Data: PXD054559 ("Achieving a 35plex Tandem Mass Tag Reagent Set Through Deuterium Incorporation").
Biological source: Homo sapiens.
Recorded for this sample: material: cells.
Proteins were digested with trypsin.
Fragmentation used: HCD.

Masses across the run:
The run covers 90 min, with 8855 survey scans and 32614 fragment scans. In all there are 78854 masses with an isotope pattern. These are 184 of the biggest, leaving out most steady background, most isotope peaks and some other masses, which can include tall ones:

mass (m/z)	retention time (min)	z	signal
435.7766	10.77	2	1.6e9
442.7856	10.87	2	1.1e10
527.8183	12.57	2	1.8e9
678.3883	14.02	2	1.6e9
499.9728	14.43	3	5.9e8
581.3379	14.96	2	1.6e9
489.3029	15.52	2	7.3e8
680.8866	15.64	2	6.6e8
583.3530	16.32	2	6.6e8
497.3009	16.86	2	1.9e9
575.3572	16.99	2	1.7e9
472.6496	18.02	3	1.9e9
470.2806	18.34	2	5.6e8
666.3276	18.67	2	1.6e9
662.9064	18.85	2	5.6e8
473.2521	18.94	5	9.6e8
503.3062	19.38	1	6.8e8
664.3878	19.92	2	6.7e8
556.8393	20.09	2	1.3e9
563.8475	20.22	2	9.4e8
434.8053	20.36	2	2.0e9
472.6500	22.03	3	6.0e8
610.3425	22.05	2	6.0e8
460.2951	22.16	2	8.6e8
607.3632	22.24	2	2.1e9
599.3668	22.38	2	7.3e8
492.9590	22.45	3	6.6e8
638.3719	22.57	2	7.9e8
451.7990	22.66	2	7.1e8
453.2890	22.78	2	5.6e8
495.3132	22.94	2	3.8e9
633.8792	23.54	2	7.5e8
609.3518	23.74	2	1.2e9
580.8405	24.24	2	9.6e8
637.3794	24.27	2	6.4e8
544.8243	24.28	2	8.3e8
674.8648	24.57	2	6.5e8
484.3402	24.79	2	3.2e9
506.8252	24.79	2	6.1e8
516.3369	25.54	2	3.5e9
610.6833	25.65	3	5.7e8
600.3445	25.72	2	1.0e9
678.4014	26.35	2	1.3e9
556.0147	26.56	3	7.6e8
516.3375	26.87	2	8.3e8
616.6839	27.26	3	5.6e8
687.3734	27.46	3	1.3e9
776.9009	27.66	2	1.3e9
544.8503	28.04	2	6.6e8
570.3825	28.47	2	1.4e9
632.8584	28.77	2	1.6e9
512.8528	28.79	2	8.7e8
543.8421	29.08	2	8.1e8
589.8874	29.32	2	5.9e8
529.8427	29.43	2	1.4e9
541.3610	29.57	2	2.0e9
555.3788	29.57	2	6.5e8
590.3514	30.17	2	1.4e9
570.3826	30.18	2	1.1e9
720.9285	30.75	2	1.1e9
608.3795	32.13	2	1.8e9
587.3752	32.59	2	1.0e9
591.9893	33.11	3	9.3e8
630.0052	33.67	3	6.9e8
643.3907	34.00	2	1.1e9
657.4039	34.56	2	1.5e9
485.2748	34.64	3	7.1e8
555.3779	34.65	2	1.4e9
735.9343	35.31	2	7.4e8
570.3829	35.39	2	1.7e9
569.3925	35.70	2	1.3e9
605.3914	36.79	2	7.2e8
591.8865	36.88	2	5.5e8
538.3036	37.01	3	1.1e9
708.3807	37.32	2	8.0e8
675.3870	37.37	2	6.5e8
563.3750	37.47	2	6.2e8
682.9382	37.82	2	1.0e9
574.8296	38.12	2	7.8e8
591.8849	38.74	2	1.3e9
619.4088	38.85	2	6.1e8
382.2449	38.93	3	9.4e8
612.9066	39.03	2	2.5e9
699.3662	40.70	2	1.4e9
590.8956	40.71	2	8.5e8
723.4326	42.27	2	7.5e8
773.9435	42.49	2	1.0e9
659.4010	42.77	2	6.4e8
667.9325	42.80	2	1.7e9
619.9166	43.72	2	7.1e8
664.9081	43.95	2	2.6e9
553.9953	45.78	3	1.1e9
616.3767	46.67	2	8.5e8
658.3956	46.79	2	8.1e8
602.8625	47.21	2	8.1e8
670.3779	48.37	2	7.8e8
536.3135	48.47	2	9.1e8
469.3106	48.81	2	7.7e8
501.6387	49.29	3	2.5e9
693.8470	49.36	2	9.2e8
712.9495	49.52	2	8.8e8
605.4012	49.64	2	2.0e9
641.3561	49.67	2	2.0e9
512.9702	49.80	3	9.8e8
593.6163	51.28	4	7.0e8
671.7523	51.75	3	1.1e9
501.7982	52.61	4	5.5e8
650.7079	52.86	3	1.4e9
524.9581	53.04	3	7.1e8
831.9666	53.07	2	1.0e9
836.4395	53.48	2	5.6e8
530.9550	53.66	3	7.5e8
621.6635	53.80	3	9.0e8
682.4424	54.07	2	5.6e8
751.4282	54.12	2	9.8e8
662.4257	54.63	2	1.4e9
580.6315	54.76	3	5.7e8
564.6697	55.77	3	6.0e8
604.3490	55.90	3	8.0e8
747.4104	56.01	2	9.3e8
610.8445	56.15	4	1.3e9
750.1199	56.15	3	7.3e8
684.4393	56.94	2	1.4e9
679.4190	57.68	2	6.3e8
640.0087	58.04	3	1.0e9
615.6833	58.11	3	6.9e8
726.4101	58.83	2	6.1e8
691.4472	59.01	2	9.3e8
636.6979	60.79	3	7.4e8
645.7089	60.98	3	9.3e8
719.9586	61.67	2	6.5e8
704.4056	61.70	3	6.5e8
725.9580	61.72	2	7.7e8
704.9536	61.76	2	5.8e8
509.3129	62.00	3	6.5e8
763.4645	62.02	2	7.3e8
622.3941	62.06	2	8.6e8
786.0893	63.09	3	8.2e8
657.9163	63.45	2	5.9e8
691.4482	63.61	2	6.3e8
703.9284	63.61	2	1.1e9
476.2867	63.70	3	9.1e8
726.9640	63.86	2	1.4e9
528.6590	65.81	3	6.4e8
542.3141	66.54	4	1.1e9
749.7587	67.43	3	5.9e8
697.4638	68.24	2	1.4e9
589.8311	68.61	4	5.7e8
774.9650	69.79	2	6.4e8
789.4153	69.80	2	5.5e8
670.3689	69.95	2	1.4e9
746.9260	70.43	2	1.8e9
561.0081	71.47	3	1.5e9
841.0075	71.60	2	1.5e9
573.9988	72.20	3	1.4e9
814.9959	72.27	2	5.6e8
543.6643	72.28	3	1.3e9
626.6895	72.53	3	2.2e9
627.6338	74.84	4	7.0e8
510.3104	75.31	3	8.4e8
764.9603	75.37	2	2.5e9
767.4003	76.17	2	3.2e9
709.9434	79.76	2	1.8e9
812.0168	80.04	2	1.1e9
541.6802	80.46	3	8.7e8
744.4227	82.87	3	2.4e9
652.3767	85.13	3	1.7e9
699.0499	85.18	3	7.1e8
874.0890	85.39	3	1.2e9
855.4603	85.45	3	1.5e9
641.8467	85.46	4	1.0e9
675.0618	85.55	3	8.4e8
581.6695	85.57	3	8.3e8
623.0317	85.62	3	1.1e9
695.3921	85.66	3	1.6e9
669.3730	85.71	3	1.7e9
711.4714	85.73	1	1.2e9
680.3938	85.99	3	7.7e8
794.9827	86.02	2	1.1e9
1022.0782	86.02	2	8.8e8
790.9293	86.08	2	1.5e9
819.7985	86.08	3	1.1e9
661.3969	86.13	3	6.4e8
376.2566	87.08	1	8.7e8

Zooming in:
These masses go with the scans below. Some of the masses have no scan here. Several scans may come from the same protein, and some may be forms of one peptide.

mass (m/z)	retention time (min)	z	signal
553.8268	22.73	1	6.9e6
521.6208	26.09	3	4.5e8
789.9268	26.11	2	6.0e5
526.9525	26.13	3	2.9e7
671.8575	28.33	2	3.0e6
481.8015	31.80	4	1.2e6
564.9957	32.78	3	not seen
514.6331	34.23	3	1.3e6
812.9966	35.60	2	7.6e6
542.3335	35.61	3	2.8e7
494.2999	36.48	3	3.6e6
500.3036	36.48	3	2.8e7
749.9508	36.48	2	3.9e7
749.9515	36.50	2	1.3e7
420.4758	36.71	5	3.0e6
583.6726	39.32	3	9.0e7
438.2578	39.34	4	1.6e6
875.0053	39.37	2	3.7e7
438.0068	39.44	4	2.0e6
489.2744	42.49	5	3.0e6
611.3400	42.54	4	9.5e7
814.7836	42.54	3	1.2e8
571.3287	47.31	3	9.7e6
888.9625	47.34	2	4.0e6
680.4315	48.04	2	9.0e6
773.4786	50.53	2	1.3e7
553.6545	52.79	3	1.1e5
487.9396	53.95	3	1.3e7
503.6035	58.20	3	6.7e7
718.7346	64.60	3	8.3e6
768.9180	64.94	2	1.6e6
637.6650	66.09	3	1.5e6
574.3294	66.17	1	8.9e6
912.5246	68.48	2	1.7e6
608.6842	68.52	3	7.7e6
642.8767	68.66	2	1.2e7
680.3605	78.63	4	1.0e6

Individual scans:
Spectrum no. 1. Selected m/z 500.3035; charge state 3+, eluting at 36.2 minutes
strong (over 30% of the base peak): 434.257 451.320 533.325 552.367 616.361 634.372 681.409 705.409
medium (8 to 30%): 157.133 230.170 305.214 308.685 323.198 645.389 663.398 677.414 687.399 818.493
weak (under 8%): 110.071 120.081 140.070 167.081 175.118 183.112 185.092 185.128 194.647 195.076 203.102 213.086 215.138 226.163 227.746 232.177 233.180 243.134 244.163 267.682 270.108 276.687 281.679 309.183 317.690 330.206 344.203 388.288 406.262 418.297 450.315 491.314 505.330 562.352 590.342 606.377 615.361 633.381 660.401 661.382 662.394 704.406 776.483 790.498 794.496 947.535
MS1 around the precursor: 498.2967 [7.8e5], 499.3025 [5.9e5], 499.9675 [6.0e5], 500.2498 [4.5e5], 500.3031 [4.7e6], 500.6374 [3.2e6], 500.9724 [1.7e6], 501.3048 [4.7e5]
Top candidate: [+304.2071]-EVTAIETK[+304.2071]
Match probability: 0.99
Protein: Structural maintenance of chromosomes protein 1A (SMC1A, Q14683)
Peak labels:
mz,ion
451.320,y1
226.163,y1^2+
552.367,y2
276.687,y2^2+
681.409,y3
794.496,y4
434.257,b1
533.325,b2
634.372,b3
705.409,b4
818.493,b5
947.535,b6
267.682,y2-H2O^2+
663.398,y3-H2O
776.483,y4-H2O
616.361,b3-H2O
687.399,b4-H2O
406.262,a1
505.330,a2
606.377,a3
677.414,a4
790.498,a5
157.133,internal AI-CO
185.128,internal AI
215.138,internal IE-CO
243.134,internal IE
305.214,cleaved tag

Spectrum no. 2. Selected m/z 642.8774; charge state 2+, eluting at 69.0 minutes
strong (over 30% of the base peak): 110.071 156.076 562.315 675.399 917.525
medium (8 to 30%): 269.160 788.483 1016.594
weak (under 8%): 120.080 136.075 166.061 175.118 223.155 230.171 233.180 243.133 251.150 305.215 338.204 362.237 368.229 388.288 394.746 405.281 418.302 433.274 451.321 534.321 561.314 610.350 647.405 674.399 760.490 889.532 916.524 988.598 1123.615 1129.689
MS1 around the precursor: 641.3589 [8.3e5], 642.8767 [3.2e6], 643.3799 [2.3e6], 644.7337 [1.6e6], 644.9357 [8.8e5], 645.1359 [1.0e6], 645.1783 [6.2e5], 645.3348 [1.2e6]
Top candidate: [+304.2071]-GAEILEVLH
Match probability: 0.99
Protein: 26S proteasome non-ATPase regulatory subunit 6 (PSMD6, Q15008)
Peak labels:
mz,ion
156.076,y1
269.160,y2
368.229,y3
610.350,y5
362.237,b1
433.274,b2
562.315,b3
675.399,b4
788.483,b5
917.525,b6
1016.594,b7
251.150,y2-H2O
405.281,a2
534.321,a3
647.405,a4
760.490,a5
889.532,a6
988.598,a7
243.133,internal EI
110.071,imm(H)
305.215,cleaved tag

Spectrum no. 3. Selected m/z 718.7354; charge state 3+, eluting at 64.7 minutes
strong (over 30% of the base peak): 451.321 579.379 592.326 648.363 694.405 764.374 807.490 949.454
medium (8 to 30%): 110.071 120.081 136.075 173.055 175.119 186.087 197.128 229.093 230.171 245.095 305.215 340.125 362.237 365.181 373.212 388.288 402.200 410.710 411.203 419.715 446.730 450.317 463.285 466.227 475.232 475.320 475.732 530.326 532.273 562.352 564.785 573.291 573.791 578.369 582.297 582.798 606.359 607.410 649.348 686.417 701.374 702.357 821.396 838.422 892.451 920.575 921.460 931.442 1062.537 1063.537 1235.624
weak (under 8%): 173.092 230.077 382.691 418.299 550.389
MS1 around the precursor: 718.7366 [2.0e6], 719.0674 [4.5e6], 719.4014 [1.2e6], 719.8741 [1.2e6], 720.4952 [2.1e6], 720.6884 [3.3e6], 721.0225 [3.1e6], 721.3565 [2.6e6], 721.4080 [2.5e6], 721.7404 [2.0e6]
Top candidate: [+304.2071]-GTEGDGQITAILDQK[+304.2071]
Match probability: 0.99
Protein: Isoform 3 of Protein RUFY3 (RUFY3, Q7L099-3) (or a close relative)
Peak labels:
mz,ion
451.321,y1
579.379,y2
694.405,y3
807.490,y4
920.575,y5
362.237,b1
463.285,b2
592.326,b3
649.348,b4
764.374,b5
821.396,b6
949.454,b7
1062.537,b8
562.352,y2-NH3
931.442,b7-H2O
921.460,a7
173.055,internal GD
173.092,internal TA
186.087,internal GQ
230.077,internal GDG
305.215,cleaved tag
1063.537,b8 isotope

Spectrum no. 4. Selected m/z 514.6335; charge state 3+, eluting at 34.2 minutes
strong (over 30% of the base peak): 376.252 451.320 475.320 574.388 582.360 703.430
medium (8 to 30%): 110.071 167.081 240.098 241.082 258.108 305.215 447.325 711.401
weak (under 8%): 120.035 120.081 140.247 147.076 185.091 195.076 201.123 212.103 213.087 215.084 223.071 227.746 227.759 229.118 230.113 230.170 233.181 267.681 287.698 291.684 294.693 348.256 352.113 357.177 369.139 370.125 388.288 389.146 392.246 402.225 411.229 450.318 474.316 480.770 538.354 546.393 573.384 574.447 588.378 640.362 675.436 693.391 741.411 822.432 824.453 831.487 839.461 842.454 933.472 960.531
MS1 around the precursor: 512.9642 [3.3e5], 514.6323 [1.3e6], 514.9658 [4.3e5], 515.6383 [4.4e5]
Top candidate: [+304.2071]-AVVEQEMK[+304.2071]
Match probability: 0.99
Protein: 26S proteasome non-ATPase regulatory subunit 6 (PSMD6, Q15008)
Peak labels:
mz,ion
451.320,y1
582.360,y2
291.684,y2^2+
711.401,y3
839.461,y4
376.252,b1
475.320,b2
574.388,b3
703.430,b4
831.487,b5
960.531,b6
693.391,y3-H2O
822.432,y4-NH3
411.229,y4-H2O^2+
348.256,a1
447.325,a2
546.393,a3
675.436,a4
201.123,internal VE-CO
229.118,internal VE
230.113,internal EQ-CO
240.098,internal EQ-H2O
258.108,internal EQ
357.177,internal VEQ
389.146,internal QEM
305.215,cleaved tag

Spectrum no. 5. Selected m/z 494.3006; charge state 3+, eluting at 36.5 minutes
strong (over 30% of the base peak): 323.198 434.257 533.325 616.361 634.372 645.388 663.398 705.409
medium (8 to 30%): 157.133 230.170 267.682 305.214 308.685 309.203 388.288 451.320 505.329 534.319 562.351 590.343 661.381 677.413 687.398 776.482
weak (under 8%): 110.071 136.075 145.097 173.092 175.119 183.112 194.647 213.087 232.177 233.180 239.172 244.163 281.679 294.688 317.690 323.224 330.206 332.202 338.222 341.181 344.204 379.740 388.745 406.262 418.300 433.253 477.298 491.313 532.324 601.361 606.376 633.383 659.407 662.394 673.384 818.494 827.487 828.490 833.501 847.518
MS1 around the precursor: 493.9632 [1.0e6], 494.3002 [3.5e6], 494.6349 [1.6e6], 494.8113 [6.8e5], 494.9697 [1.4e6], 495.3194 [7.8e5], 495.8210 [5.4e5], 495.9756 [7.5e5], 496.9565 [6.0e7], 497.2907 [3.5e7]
Relative to scan 1, this peptide measures about 18.01 Da lighter. Shared peaks include scan 1's b1, b2, b3, b4, b5 and y1. Shifted by that mass, divided by the ion's charge: that scan's y2^2+ to 267.682, y3 to 663.398, y4 to 776.482.
Top candidate: [+304.2071]-EVTAIET[-18.0106]K[+304.2071]
Match probability: 0.85
Close rivals: [+304.2071]-EVTAIE[-18.0106]TK[+304.2071] 0.05
Protein: Structural maintenance of chromosomes protein 1A (SMC1A, Q14683)
Peak labels under the best match:
mz,ion
451.320,y1
267.682,y2^2+
663.398,y3
332.202,y3^2+
776.482,y4
388.745,y4^2+
847.518,y5
434.257,b1
533.325,b2
634.372,b3
705.409,b4
818.494,b5
645.388,y3-H2O
323.198,y3-H2O^2+
379.740,y4-H2O^2+
616.361,b3-H2O
687.398,b4-H2O
406.262,a1
505.329,a2
606.376,a3
677.413,a4
145.097,internal TA-CO
173.092,internal TA
213.087,internal ET[-18.0106]
305.214,cleaved tag

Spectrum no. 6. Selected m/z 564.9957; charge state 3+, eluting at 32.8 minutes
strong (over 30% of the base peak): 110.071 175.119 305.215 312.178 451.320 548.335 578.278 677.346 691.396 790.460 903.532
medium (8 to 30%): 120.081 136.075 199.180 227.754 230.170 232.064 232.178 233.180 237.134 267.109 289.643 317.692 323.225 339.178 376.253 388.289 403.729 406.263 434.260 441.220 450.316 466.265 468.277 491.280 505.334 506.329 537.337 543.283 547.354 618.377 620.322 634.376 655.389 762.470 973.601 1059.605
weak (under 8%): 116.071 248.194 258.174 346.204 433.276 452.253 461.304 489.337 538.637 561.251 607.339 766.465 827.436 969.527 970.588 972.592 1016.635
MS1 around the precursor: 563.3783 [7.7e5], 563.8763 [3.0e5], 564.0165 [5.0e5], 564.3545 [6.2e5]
Top candidate: [+304.2071]-TVEGVLIVHEHR
Match probability: 0.99
Protein: Cleavage and polyadenylation specificity factor subunit 5 (NUDT21, O43809)
Peak labels:
mz,ion
175.119,y1
312.178,y2
441.220,y3
578.278,y4
289.643,y4^2+
677.346,y5
339.178,y5^2+
452.253,y7^2+
1059.605,y9
406.263,b1
505.334,b2
634.376,b3
691.396,b4
790.460,b5
903.532,b6
1016.635,b7
561.251,y4-NH3
762.470,a5
237.134,internal VH
267.109,internal HE
110.071,imm(H)
305.215,cleaved tag

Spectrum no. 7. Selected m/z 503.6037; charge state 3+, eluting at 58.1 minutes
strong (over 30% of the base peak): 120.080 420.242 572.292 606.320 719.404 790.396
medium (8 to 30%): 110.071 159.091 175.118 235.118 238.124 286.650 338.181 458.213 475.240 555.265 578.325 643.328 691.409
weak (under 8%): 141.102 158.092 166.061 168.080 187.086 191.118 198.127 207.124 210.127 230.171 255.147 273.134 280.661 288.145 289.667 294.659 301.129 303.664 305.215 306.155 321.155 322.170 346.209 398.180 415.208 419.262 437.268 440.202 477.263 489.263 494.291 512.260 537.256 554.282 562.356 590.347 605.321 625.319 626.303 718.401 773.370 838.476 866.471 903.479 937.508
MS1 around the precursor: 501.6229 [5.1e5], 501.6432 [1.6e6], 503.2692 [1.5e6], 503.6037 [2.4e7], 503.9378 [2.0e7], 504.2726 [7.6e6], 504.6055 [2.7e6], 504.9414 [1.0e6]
Top candidate: [+304.2071]-DWLFAPHYR
Match probability: 0.99
Protein: 26S proteasome non-ATPase regulatory subunit 6 (PSMD6, Q15008)
Peak labels:
mz,ion
175.118,y1
338.181,y2
475.240,y3
238.124,y3^2+
572.292,y4
286.650,y4^2+
643.328,y5
322.170,y5^2+
790.396,y6
903.479,y7
420.242,b1
606.320,b2
719.404,b3
866.471,b4
937.508,b5
158.092,y1-NH3
321.155,y2-NH3
458.213,y3-NH3
554.282,y4-H2O
555.265,y4-NH3
626.303,y5-NH3
773.370,y6-NH3
578.325,a2
691.409,a3
838.476,a4
207.124,internal PH-CO
235.118,internal PH
273.134,internal HY-CO
301.129,internal HY
306.155,internal APH
398.180,internal PHY
110.071,imm(H)
120.080,imm(F)
159.091,imm(W)
305.215,cleaved tag

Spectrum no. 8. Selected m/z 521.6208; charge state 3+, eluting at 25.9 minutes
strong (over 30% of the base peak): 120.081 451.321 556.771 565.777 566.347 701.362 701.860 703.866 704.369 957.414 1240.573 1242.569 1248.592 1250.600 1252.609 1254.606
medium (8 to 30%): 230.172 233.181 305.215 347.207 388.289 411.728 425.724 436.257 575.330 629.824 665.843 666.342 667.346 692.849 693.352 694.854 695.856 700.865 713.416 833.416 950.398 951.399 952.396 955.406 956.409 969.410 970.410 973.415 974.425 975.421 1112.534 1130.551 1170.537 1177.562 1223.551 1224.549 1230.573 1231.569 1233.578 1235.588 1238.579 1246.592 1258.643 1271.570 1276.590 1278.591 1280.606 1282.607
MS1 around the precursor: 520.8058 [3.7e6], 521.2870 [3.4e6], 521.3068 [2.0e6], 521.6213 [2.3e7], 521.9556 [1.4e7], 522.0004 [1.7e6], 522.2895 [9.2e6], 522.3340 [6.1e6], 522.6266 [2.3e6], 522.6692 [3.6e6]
Top candidate: [+304.2071]-MREEFDK[+304.2071]
Match probability: 0.90
Protein: Cleavage and polyadenylation specificity factor subunit 5 (NUDT21, O43809)
Peak labels:
mz,ion
451.321,y1
566.347,y2
713.416,y3
436.257,b1
425.724,b4^2+
1112.534,b6
556.771,b6^2+
575.330,b2-NH3
704.369,b3-NH3
833.416,b4-NH3
120.081,imm(F)
305.215,cleaved tag

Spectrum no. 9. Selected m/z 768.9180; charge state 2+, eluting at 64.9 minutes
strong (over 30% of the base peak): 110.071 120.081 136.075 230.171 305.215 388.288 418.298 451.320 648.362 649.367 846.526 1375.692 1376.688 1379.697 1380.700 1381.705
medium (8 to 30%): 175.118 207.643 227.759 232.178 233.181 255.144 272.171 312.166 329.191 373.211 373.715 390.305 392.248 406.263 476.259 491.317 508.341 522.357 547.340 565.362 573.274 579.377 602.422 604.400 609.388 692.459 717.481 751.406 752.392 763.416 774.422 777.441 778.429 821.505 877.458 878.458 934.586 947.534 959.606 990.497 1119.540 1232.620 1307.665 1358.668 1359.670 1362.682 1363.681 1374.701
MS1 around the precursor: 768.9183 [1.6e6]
Top candidate: [+304.2071]-LESELANFGPR
Match probability: 0.99
Protein: Structural maintenance of chromosomes protein 1A (SMC1A, Q14683)
Peak labels:
mz,ion
175.118,y1
272.171,y2
329.191,y3
476.259,y4
774.422,y7
990.497,y9
1119.540,y10
418.298,b1
547.340,b2
763.416,b4
947.534,b6
255.144,y2-NH3
312.166,y3-NH3
573.274,y5-NH3
390.305,a1
120.081,imm(F)
305.215,cleaved tag

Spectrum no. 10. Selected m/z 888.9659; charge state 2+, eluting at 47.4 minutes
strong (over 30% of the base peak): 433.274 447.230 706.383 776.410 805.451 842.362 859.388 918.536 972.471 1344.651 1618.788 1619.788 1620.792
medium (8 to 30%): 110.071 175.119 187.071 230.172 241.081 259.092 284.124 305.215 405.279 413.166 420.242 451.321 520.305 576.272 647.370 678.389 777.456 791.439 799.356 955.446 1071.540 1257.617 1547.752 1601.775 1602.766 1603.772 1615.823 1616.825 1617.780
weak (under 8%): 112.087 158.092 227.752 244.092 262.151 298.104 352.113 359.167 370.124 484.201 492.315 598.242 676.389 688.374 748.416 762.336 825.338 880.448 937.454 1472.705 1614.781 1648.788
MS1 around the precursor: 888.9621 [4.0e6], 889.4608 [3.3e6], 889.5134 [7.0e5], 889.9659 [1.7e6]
Top candidate: [+304.2071]-QSWVLPGEEANSR
Match probability: 0.99
Protein: G-protein coupled receptor-associated sorting protein 2 (GPRASP2, Q96D09)
Peak labels:
mz,ion
175.119,y1
262.151,y2
447.230,y4
576.272,y5
762.336,y7
859.388,y8
972.471,y9
1071.540,y10
1257.617,y11
1344.651,y12
433.274,b1
520.305,b2
706.383,b3
805.451,b4
918.536,b5
158.092,y1-NH3
359.167,y3-NH3
842.362,y8-NH3
955.446,y9-NH3
688.374,b3-H2O
405.279,a1
678.389,a3
777.456,a4
880.448,precursor-NH3^2+
187.071,internal GE
241.081,internal EE-H2O
259.092,internal EE
284.124,internal PGE
413.166,internal PGEE
484.201,internal PGEEA
598.242,internal PGEEAN
112.087,imm(R-NH3)
305.215,cleaved tag

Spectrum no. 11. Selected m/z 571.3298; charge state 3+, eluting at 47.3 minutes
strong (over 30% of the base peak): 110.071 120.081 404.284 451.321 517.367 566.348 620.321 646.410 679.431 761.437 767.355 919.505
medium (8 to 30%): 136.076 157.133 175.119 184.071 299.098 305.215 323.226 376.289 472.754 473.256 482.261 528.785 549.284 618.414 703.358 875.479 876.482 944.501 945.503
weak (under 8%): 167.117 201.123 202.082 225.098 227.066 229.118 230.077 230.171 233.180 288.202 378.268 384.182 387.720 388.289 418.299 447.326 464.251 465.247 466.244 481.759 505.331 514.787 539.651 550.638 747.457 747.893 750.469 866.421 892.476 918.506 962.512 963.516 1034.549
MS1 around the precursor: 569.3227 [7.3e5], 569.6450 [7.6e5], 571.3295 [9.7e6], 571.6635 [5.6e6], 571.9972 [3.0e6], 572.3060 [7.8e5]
Top candidate: [+304.2071]-VLEDNSALDK[+304.2071]
Match probability: 0.99
Protein: Dipeptidyl peptidase 4 (DPP4, P27487)
Peak labels:
mz,ion
451.321,y1
566.348,y2
679.431,y3
750.469,y4
404.284,b1
517.367,b2
646.410,b3
761.437,b4
875.479,b5
962.512,b6
944.501,b6-H2O
376.289,a1
618.414,a3
305.215,cleaved tag
876.482,b5 isotope

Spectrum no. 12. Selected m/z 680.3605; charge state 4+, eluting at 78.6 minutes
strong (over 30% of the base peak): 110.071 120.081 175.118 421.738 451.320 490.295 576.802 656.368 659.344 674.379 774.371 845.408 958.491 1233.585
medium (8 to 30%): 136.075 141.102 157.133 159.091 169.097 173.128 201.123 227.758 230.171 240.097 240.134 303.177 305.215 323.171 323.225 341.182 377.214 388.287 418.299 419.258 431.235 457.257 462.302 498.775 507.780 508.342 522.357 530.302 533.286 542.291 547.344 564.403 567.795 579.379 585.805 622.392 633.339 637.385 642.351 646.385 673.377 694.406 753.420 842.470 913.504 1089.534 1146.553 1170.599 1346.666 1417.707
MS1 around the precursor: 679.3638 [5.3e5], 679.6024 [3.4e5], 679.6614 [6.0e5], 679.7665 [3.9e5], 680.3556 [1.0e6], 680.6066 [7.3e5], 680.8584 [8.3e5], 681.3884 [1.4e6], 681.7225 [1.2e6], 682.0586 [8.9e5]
Top candidate: [+304.2071]-NAPSPAATSSIAISGMIADEVQQR
Match probability: 0.90
Protein: L-2-hydroxyglutarate dehydrogenase, mitochondrial (L2HGDH, Q9H9P8)
Peak labels:
mz,ion
175.118,y1
303.177,y2
431.235,y3
530.302,y4
659.344,y5
774.371,y6
845.408,y7
958.491,y8
1089.534,y9
1146.553,y10
1233.585,y11
1346.666,y12
1417.707,y13
419.258,b1
490.295,b2
674.379,b4
842.470,b6
913.504,b7
656.368,b4-H2O
753.420,b5-H2O
1170.599,b10-H2O
462.302,a2
646.385,a4
141.102,internal AP-CO
169.097,internal AP
173.128,internal SI-CO
201.123,internal SI
240.134,internal PAA
341.182,internal PAAT
305.215,cleaved tag

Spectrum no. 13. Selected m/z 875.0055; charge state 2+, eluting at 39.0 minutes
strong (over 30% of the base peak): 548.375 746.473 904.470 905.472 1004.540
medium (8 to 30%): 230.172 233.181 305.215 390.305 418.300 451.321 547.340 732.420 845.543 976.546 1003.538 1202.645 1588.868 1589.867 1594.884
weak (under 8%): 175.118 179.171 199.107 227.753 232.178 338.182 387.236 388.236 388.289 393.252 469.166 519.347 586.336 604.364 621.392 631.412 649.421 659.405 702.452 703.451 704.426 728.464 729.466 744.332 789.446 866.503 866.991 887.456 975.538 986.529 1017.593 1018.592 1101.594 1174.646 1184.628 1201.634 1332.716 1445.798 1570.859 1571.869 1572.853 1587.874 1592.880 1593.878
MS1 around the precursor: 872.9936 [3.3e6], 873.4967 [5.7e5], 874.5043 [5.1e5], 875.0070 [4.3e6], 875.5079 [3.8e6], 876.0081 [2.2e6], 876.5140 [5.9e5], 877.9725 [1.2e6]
Top candidate: [+304.2071]-LEGQGDVPTPK[+304.2071]
Match probability: 0.99
Protein: Protein SGT1 homolog (SUGT1, Q9Y2Z0)
Peak labels:
mz,ion
451.321,y1
548.375,y2
649.421,y3
746.473,y4
845.543,y5
1017.593,y7
418.300,b1
547.340,b2
604.364,b3
732.420,b4
789.446,b5
904.470,b6
1003.538,b7
1201.634,b9
631.412,y3-H2O
728.464,y4-H2O
390.305,a1
519.347,a2
704.426,a4
975.538,a7
199.107,internal PT
305.215,cleaved tag
905.472,b6 isotope

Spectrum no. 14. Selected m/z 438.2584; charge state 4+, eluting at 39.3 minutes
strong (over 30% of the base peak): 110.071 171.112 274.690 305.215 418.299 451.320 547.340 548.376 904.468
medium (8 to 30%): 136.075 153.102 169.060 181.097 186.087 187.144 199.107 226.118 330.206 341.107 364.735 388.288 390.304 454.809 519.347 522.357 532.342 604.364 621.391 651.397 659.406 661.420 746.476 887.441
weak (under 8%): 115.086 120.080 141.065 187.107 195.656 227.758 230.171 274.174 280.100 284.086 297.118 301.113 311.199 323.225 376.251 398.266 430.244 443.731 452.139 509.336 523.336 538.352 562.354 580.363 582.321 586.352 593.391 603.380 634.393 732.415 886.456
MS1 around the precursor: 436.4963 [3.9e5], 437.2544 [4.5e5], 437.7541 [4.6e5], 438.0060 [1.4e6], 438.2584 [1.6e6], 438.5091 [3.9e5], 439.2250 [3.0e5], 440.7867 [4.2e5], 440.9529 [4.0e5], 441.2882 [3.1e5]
Top candidate: [+304.2071]-LEGQGDVPTPK[+304.2071] isolated at M+1
Match probability: 0.99
Protein: Protein SGT1 homolog (SUGT1, Q9Y2Z0)
Peak labels:
mz,ion
451.320,y1
548.376,y2
274.690,y2^2+
746.476,y4
418.299,b1
547.340,b2
604.364,b3
732.415,b4
904.468,b6
364.735,y4-H2O^2+
586.352,b3-H2O
886.456,b6-H2O
887.441,b6-NH3
390.304,a1
519.347,a2
171.112,internal PT-CO
181.097,internal PT-H2O
186.087,internal GQ
199.107,internal PT
301.113,internal QGD
305.215,cleaved tag

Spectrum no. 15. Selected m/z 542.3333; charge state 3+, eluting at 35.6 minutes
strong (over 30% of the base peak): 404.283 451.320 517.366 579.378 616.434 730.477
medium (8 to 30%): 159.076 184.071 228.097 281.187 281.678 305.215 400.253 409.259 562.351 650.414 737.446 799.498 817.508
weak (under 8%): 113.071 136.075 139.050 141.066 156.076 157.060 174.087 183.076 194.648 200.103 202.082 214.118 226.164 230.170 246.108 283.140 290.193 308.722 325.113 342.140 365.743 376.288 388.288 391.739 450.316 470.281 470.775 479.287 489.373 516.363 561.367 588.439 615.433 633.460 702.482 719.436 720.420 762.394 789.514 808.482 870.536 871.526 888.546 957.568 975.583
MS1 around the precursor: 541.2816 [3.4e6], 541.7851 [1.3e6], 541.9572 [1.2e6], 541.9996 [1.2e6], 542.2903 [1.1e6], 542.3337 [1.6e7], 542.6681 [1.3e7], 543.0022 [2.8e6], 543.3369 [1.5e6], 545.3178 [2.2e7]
Top candidate: [+304.2071]-VLVNSASAQK[+304.2071]
Match probability: 0.99
Protein: CLIP-associating protein 2 (CLASP2, O75122)
Peak labels:
mz,ion
451.320,y1
226.164,y1^2+
579.378,y2
290.193,y2^2+
650.414,y3
737.446,y4
808.482,y5
404.283,b1
517.366,b2
616.434,b3
730.477,b4
817.508,b5
888.546,b6
975.583,b7
561.367,y2-H2O
562.351,y2-NH3
281.678,y2-NH3^2+
719.436,y4-H2O
720.420,y4-NH3
799.498,b5-H2O
870.536,b6-H2O
871.526,b6-NH3
957.568,b7-H2O
376.288,a1
489.373,a2
588.439,a3
702.482,a4
789.514,a5
141.066,internal SA-H2O
159.076,internal SA
174.087,internal NS-CO
184.071,internal NS-H2O
200.103,internal AQ
202.082,internal NS
214.118,internal VN
228.097,internal SAS-H2O
246.108,internal SAS
305.215,cleaved tag

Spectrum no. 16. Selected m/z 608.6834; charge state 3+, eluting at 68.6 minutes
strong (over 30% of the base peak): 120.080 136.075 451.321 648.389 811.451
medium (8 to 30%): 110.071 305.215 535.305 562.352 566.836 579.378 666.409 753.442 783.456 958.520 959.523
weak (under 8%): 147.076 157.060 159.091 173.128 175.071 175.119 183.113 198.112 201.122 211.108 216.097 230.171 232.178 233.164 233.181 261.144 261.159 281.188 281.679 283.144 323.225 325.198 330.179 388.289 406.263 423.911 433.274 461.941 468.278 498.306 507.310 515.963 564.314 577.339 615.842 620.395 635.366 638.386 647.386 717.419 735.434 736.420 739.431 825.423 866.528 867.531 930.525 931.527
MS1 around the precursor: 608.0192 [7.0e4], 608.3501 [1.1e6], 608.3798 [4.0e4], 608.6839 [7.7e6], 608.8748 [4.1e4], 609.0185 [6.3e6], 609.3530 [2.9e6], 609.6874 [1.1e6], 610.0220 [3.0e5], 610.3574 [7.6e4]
Top candidate: [+304.2071]-TELYFLSSQK[+304.2071]
Match probability: 0.99
Protein: Ubiquitin carboxyl-terminal hydrolase 32 (USP32, Q8NFA0)
Peak labels:
mz,ion
451.321,y1
579.378,y2
666.409,y3
753.442,y4
866.528,y5
406.263,b1
535.305,b2
648.389,b3
811.451,b4
958.520,b5
562.352,y2-NH3
281.679,y2-NH3^2+
325.198,y3-NH3^2+
735.434,y4-H2O
736.420,y4-NH3
620.395,a3
783.456,a4
930.525,a5
147.076,internal SS-CO
157.060,internal SS-H2O
173.128,internal LS-CO
175.071,internal SS
183.113,internal LS-H2O
201.122,internal LS
216.097,internal SQ
233.164,internal FL-CO
261.159,internal FL
120.080,imm(F)
136.075,imm(Y)
305.215,cleaved tag
867.531,y5 isotope
931.527,a5 isotope
959.523,b5 isotope

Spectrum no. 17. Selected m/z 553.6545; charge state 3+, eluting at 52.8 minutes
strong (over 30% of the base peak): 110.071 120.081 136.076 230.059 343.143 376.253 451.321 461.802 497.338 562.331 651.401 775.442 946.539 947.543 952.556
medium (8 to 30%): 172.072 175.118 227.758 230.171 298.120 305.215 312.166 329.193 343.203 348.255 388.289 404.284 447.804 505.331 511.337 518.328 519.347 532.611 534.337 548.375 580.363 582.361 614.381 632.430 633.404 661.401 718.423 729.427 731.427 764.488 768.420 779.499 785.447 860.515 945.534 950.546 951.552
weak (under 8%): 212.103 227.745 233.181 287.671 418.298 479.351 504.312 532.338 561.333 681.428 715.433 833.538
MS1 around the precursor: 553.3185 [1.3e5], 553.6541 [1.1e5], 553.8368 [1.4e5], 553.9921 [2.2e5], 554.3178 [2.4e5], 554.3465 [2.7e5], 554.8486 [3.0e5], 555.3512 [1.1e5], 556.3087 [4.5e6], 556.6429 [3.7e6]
Top candidate: [+304.2071]-AWVGGVGNYK[+304.2071]
Match probability: 0.99
Protein: Branched-chain-amino-acid aminotransferase, mitochondrial (BCAT2, O15382)
Peak labels:
mz,ion
451.321,y1
614.381,y2
785.447,y4
376.253,b1
562.331,b2
661.401,b3
718.423,b4
775.442,b5
768.420,y4-NH3
348.255,a1
534.337,a2
633.404,a3
136.076,imm(Y)
305.215,cleaved tag

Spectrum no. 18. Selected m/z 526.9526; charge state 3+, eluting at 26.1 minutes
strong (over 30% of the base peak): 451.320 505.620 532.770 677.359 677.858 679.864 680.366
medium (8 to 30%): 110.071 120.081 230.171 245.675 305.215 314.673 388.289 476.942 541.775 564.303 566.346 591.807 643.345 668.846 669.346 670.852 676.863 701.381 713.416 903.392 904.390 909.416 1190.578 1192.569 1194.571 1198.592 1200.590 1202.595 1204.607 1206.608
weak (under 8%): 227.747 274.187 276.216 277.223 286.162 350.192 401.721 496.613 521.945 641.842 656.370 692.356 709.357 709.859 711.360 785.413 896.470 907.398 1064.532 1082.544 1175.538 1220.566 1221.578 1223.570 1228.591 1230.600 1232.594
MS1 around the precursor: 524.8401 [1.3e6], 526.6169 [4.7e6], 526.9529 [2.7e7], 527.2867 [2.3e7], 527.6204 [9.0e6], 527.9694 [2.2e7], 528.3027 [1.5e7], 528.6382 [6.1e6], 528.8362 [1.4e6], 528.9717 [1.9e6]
Relative to scan 8, the neutral mass is about 16.00 Da heavier. Shared peaks include scan 8's y1, y2 and y3.
Top candidate: [+304.2071]-M[+15.9949]REEFDK[+304.2071]
Match probability: 0.90
Protein: Cleavage and polyadenylation specificity factor subunit 5 (NUDT21, O43809)
Peak labels:
mz,ion
451.320,y1
566.346,y2
713.416,y3
564.303,y6^2+
1064.532,b6-CH4SO
505.620,precursor-CH4SO^3+
120.081,imm(F)
305.215,cleaved tag

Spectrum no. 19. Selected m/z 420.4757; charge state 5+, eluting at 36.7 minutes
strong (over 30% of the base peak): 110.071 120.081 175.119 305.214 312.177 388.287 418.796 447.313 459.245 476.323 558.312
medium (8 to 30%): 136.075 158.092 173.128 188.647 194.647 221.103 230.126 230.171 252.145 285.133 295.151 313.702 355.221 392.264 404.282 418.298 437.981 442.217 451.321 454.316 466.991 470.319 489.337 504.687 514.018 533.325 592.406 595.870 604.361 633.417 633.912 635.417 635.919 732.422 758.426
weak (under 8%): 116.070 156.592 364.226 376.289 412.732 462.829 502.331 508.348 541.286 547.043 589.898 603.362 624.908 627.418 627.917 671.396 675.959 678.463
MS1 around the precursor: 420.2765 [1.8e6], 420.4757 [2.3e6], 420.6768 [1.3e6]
Top candidate: [+304.2071]-VK[+304.2071]AK[+304.2071]SIVFHR isolated at M+1
Match probability: 0.99
Protein: GTP-binding nuclear protein Ran (RAN, P62826)
Peak labels:
mz,ion
175.119,y1
312.177,y2
156.592,y2^2+
459.245,y3
230.126,y3^2+
558.312,y4
671.396,y5
758.426,y6
595.870,y7^2+
404.282,b1
418.796,b2^2+
454.316,b3^2+
447.313,b4^3+
476.323,b5^3+
514.018,b6^3+
547.043,b7^3+
158.092,y1-NH3
295.151,y2-NH3
442.217,y3-NH3
541.286,y4-NH3
376.289,a1
285.133,internal FH
110.071,imm(H)
120.081,imm(F)
305.214,cleaved tag

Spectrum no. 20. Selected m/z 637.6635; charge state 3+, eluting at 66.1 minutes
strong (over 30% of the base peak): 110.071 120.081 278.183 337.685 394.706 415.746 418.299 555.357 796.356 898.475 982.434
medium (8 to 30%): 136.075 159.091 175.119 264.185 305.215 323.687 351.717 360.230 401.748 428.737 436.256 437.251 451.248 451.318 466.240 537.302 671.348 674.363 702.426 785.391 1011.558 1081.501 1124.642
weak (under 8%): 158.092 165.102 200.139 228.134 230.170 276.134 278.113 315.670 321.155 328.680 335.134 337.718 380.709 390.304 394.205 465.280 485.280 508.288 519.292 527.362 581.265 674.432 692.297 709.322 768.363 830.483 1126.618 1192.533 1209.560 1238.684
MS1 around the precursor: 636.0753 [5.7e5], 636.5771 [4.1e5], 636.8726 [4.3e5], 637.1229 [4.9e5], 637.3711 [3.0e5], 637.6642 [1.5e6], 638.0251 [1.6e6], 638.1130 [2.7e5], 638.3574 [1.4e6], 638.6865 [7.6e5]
Top candidate: [+304.2071]-LHFQVWSQDSFGR
Match probability: 0.99
Protein: B9 domain-containing protein 2 (B9D2, Q9BPU9)
Peak labels:
mz,ion
175.119,y1
466.240,y4
581.265,y5
709.322,y6
796.356,y7
982.434,y8
1081.501,y9
1209.560,y10
418.299,b1
555.357,b2
278.183,b2^2+
702.426,b3
351.717,b3^2+
830.483,b4
415.746,b4^2+
465.280,b5^2+
158.092,y1-NH3
692.297,y6-NH3
1192.533,y10-NH3
390.304,a1
527.362,a2
674.432,a3
200.139,internal QV-CO
228.134,internal QV
276.134,internal FQ
110.071,imm(H)
120.081,imm(F)
159.091,imm(W)
305.215,cleaved tag

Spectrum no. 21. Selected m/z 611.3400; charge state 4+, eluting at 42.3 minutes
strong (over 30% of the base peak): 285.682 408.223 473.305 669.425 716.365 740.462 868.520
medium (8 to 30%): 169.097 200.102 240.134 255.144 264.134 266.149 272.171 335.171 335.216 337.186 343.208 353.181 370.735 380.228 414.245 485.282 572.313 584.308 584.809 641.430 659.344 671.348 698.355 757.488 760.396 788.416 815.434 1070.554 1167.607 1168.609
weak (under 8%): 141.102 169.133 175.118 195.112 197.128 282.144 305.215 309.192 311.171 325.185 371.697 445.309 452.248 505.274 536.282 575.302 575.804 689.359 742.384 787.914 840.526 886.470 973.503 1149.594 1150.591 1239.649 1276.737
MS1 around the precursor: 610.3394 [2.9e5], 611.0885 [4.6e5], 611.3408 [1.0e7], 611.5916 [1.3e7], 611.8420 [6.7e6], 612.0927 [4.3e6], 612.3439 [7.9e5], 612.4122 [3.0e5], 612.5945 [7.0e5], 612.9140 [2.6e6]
Top candidate: [+304.2071]-PAPVAQPPAAAPPSAVGSSAAAPR
Match probability: 0.99
Protein: Coiled-coil-helix-coiled-coil-helix domain-containing protein 2 (CHCHD2, Q9Y6H1) (or a close relative)
Peak labels:
mz,ion
175.118,y1
272.171,y2
343.208,y3
414.245,y4
485.282,y5
572.313,y6
659.344,y7
716.365,y8
815.434,y9
408.223,y9^2+
886.470,y10
973.503,y11
1070.554,y12
1167.607,y13
584.308,y13^2+
787.914,y18^2+
473.305,b2
669.425,b4
740.462,b5
868.520,b6
255.144,y2-NH3
698.355,y8-H2O
1149.594,y13-H2O
1150.591,y13-NH3
575.302,y13-H2O^2+
445.309,a2
641.430,a4
840.526,a6
141.102,internal AP-CO
169.097,internal AP
169.133,internal PV-CO
195.112,internal PP
197.128,internal PV
200.102,internal AQ
240.134,internal PAA
264.134,internal PPS-H2O
266.149,internal PPA
282.144,internal PPS
311.171,internal PAAA
337.186,internal PPAA
353.181,internal APPS
452.248,internal PPSAV
505.274,internal PPAAAP
305.215,cleaved tag
575.804,y13-H2O^2+ isotope
584.809,y13^2+ isotope
788.416,y18^2+ isotope
1168.609,y13 isotope

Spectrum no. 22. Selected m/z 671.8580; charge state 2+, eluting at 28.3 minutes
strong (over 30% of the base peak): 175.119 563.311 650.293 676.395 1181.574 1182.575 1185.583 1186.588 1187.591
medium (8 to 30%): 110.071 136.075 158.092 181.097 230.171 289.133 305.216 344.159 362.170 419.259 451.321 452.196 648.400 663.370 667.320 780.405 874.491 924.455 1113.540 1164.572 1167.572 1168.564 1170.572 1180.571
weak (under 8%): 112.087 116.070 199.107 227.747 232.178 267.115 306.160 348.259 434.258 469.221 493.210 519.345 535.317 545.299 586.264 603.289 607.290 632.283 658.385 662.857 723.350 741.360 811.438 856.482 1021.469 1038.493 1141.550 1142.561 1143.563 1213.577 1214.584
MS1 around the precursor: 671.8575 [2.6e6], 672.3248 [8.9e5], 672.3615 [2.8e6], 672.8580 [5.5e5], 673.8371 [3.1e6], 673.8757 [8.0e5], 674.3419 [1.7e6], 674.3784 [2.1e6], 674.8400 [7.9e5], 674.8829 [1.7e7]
Top candidate: [+304.2071]-NGSIPTYMR
Match probability: 0.99
Protein: CLIP-associating protein 2 (CLASP2, O75122)
Peak labels:
mz,ion
175.119,y1
306.160,y2
469.221,y3
667.320,y5
780.405,y6
924.455,y8
419.259,b1
563.311,b3
676.395,b4
874.491,b6
158.092,y1-NH3
289.133,y2-NH3
452.196,y3-NH3
650.293,y5-NH3
545.299,b3-H2O
658.385,b4-H2O
856.482,b6-H2O
535.317,a3
648.400,a4
662.857,precursor-H2O^2+
344.159,internal PTY-H2O
362.170,internal PTY
493.210,internal PTYM
112.087,imm(R-NH3)
136.075,imm(Y)
305.216,cleaved tag

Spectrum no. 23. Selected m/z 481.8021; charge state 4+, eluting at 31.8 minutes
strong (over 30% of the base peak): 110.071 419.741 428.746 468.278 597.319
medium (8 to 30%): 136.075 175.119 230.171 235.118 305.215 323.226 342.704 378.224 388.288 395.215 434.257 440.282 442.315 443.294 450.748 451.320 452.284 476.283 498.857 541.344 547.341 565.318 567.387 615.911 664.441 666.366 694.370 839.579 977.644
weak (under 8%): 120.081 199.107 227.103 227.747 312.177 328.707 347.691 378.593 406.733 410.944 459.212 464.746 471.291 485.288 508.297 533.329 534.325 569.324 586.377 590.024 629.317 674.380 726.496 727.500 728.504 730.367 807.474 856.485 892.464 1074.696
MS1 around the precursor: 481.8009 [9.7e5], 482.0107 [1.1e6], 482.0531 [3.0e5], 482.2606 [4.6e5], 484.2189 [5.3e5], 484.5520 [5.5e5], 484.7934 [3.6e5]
Top candidate: [+304.2071]-YEPPHIK[+304.2071]K[+304.2071]
Match probability: 0.99
Protein: Structural maintenance of chromosomes protein 1A (SMC1A, Q14683)
Peak labels:
mz,ion
451.320,y1
442.315,y2^2+
498.857,y3^2+
567.387,y4^2+
378.593,y4^3+
615.911,y5^2+
410.944,y5^3+
664.441,y6^2+
443.294,y6^3+
468.278,b1
597.319,b2
694.370,b3
464.746,b5^2+
440.282,a1
569.324,a2
199.107,internal EP-CO
227.103,internal EP
235.118,internal PH
110.071,imm(H)
136.075,imm(Y)
305.215,cleaved tag

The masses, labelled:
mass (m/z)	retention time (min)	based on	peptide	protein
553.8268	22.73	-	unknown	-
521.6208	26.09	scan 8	[+304.2071]-MREEFDK[+304.2071]	NUDT21
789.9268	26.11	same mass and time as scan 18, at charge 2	[+304.2071]-M[+15.9949]REEFDK[+304.2071]	NUDT21
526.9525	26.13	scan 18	[+304.2071]-M[+15.9949]REEFDK[+304.2071]	NUDT21
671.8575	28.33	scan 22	[+304.2071]-NGSIPTYMR	CLASP2
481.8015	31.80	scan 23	[+304.2071]-YEPPHIK[+304.2071]K[+304.2071]	SMC1A
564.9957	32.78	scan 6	[+304.2071]-TVEGVLIVHEHR	NUDT21
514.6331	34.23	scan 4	[+304.2071]-AVVEQEMK[+304.2071]	PSMD6
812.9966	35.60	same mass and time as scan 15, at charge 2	[+304.2071]-VLVNSASAQK[+304.2071]	CLASP2
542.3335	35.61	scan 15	[+304.2071]-VLVNSASAQK[+304.2071]	CLASP2
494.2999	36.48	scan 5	[+304.2071]-EVTAIET[-18.0106]K[+304.2071] (site uncertain)	SMC1A
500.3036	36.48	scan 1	[+304.2071]-EVTAIETK[+304.2071]	SMC1A
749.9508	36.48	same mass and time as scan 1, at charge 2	[+304.2071]-EVTAIETK[+304.2071]	SMC1A
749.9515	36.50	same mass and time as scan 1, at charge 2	[+304.2071]-EVTAIETK[+304.2071]	SMC1A
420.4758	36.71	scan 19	[+304.2071]-VK[+304.2071]AK[+304.2071]SIVFHR isolated at M+1	RAN
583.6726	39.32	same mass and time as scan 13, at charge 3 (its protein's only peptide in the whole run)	[+304.2071]-LEGQGDVPTPK[+304.2071]	SUGT1 (rests on one peptide)
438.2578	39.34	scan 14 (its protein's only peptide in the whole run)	[+304.2071]-LEGQGDVPTPK[+304.2071] isolated at M+1	SUGT1 (rests on one peptide)
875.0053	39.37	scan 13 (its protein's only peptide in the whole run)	[+304.2071]-LEGQGDVPTPK[+304.2071]	SUGT1 (rests on one peptide)
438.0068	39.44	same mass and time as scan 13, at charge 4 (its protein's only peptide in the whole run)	[+304.2071]-LEGQGDVPTPK[+304.2071]	SUGT1 (rests on one peptide)
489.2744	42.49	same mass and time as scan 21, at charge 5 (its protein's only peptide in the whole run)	[+304.2071]-PAPVAQPPAAAPPSAVGSSAAAPR	CHCHD2 (or a close relative) (rests on one peptide)
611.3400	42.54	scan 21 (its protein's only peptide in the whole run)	[+304.2071]-PAPVAQPPAAAPPSAVGSSAAAPR	CHCHD2 (or a close relative) (rests on one peptide)
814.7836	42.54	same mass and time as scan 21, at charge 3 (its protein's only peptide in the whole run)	[+304.2071]-PAPVAQPPAAAPPSAVGSSAAAPR	CHCHD2 (or a close relative) (rests on one peptide)
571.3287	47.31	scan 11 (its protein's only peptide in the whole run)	[+304.2071]-VLEDNSALDK[+304.2071]	DPP4 (rests on one peptide)
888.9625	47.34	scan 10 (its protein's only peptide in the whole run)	[+304.2071]-QSWVLPGEEANSR	GPRASP2 (rests on one peptide)
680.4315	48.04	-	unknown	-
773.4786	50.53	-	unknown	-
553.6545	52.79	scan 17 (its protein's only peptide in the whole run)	[+304.2071]-AWVGGVGNYK[+304.2071]	BCAT2 (rests on one peptide)
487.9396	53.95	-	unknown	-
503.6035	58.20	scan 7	[+304.2071]-DWLFAPHYR	PSMD6
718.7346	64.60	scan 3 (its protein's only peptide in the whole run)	[+304.2071]-GTEGDGQITAILDQK[+304.2071]	RUFY3 (or a close relative) (rests on one peptide)
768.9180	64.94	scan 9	[+304.2071]-LESELANFGPR	SMC1A
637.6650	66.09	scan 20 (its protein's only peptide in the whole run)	[+304.2071]-LHFQVWSQDSFGR	B9D2 (rests on one peptide)
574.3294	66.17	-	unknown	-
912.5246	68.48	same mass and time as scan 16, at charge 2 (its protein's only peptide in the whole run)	[+304.2071]-TELYFLSSQK[+304.2071]	USP32 (rests on one peptide)
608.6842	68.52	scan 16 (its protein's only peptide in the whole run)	[+304.2071]-TELYFLSSQK[+304.2071]	USP32 (rests on one peptide)
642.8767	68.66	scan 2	[+304.2071]-GAEILEVLH	PSMD6
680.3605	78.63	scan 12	[+304.2071]-NAPSPAATSSIAISGMIADEVQQR	L2HGDH

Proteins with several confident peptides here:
- Scans 1, 5, 9 and 23: 3 peptides of Structural maintenance of chromosomes protein 1A (SMC1A, Q14683). These scans cover residues 600-607, 737-747 and 911-918 of its 1233 residues.
- Scans 2, 4 and 7: 3 peptides of 26S proteasome non-ATPase regulatory subunit 6 (PSMD6, Q15008). These scans cover residues 243-251, 276-283 and 285-293 of its 389 residues.
- Scans 6, 8 and 18: 2 peptides of Cleavage and polyadenylation specificity factor subunit 5 (NUDT21, O43809). These scans cover residues 67-73 and 79-90 of its 227 residues.
- Scans 15 and 22: 2 peptides of CLIP-associating protein 2 (CLASP2, O75122). These scans cover residues 483-492 and 642-650 of its 1294 residues.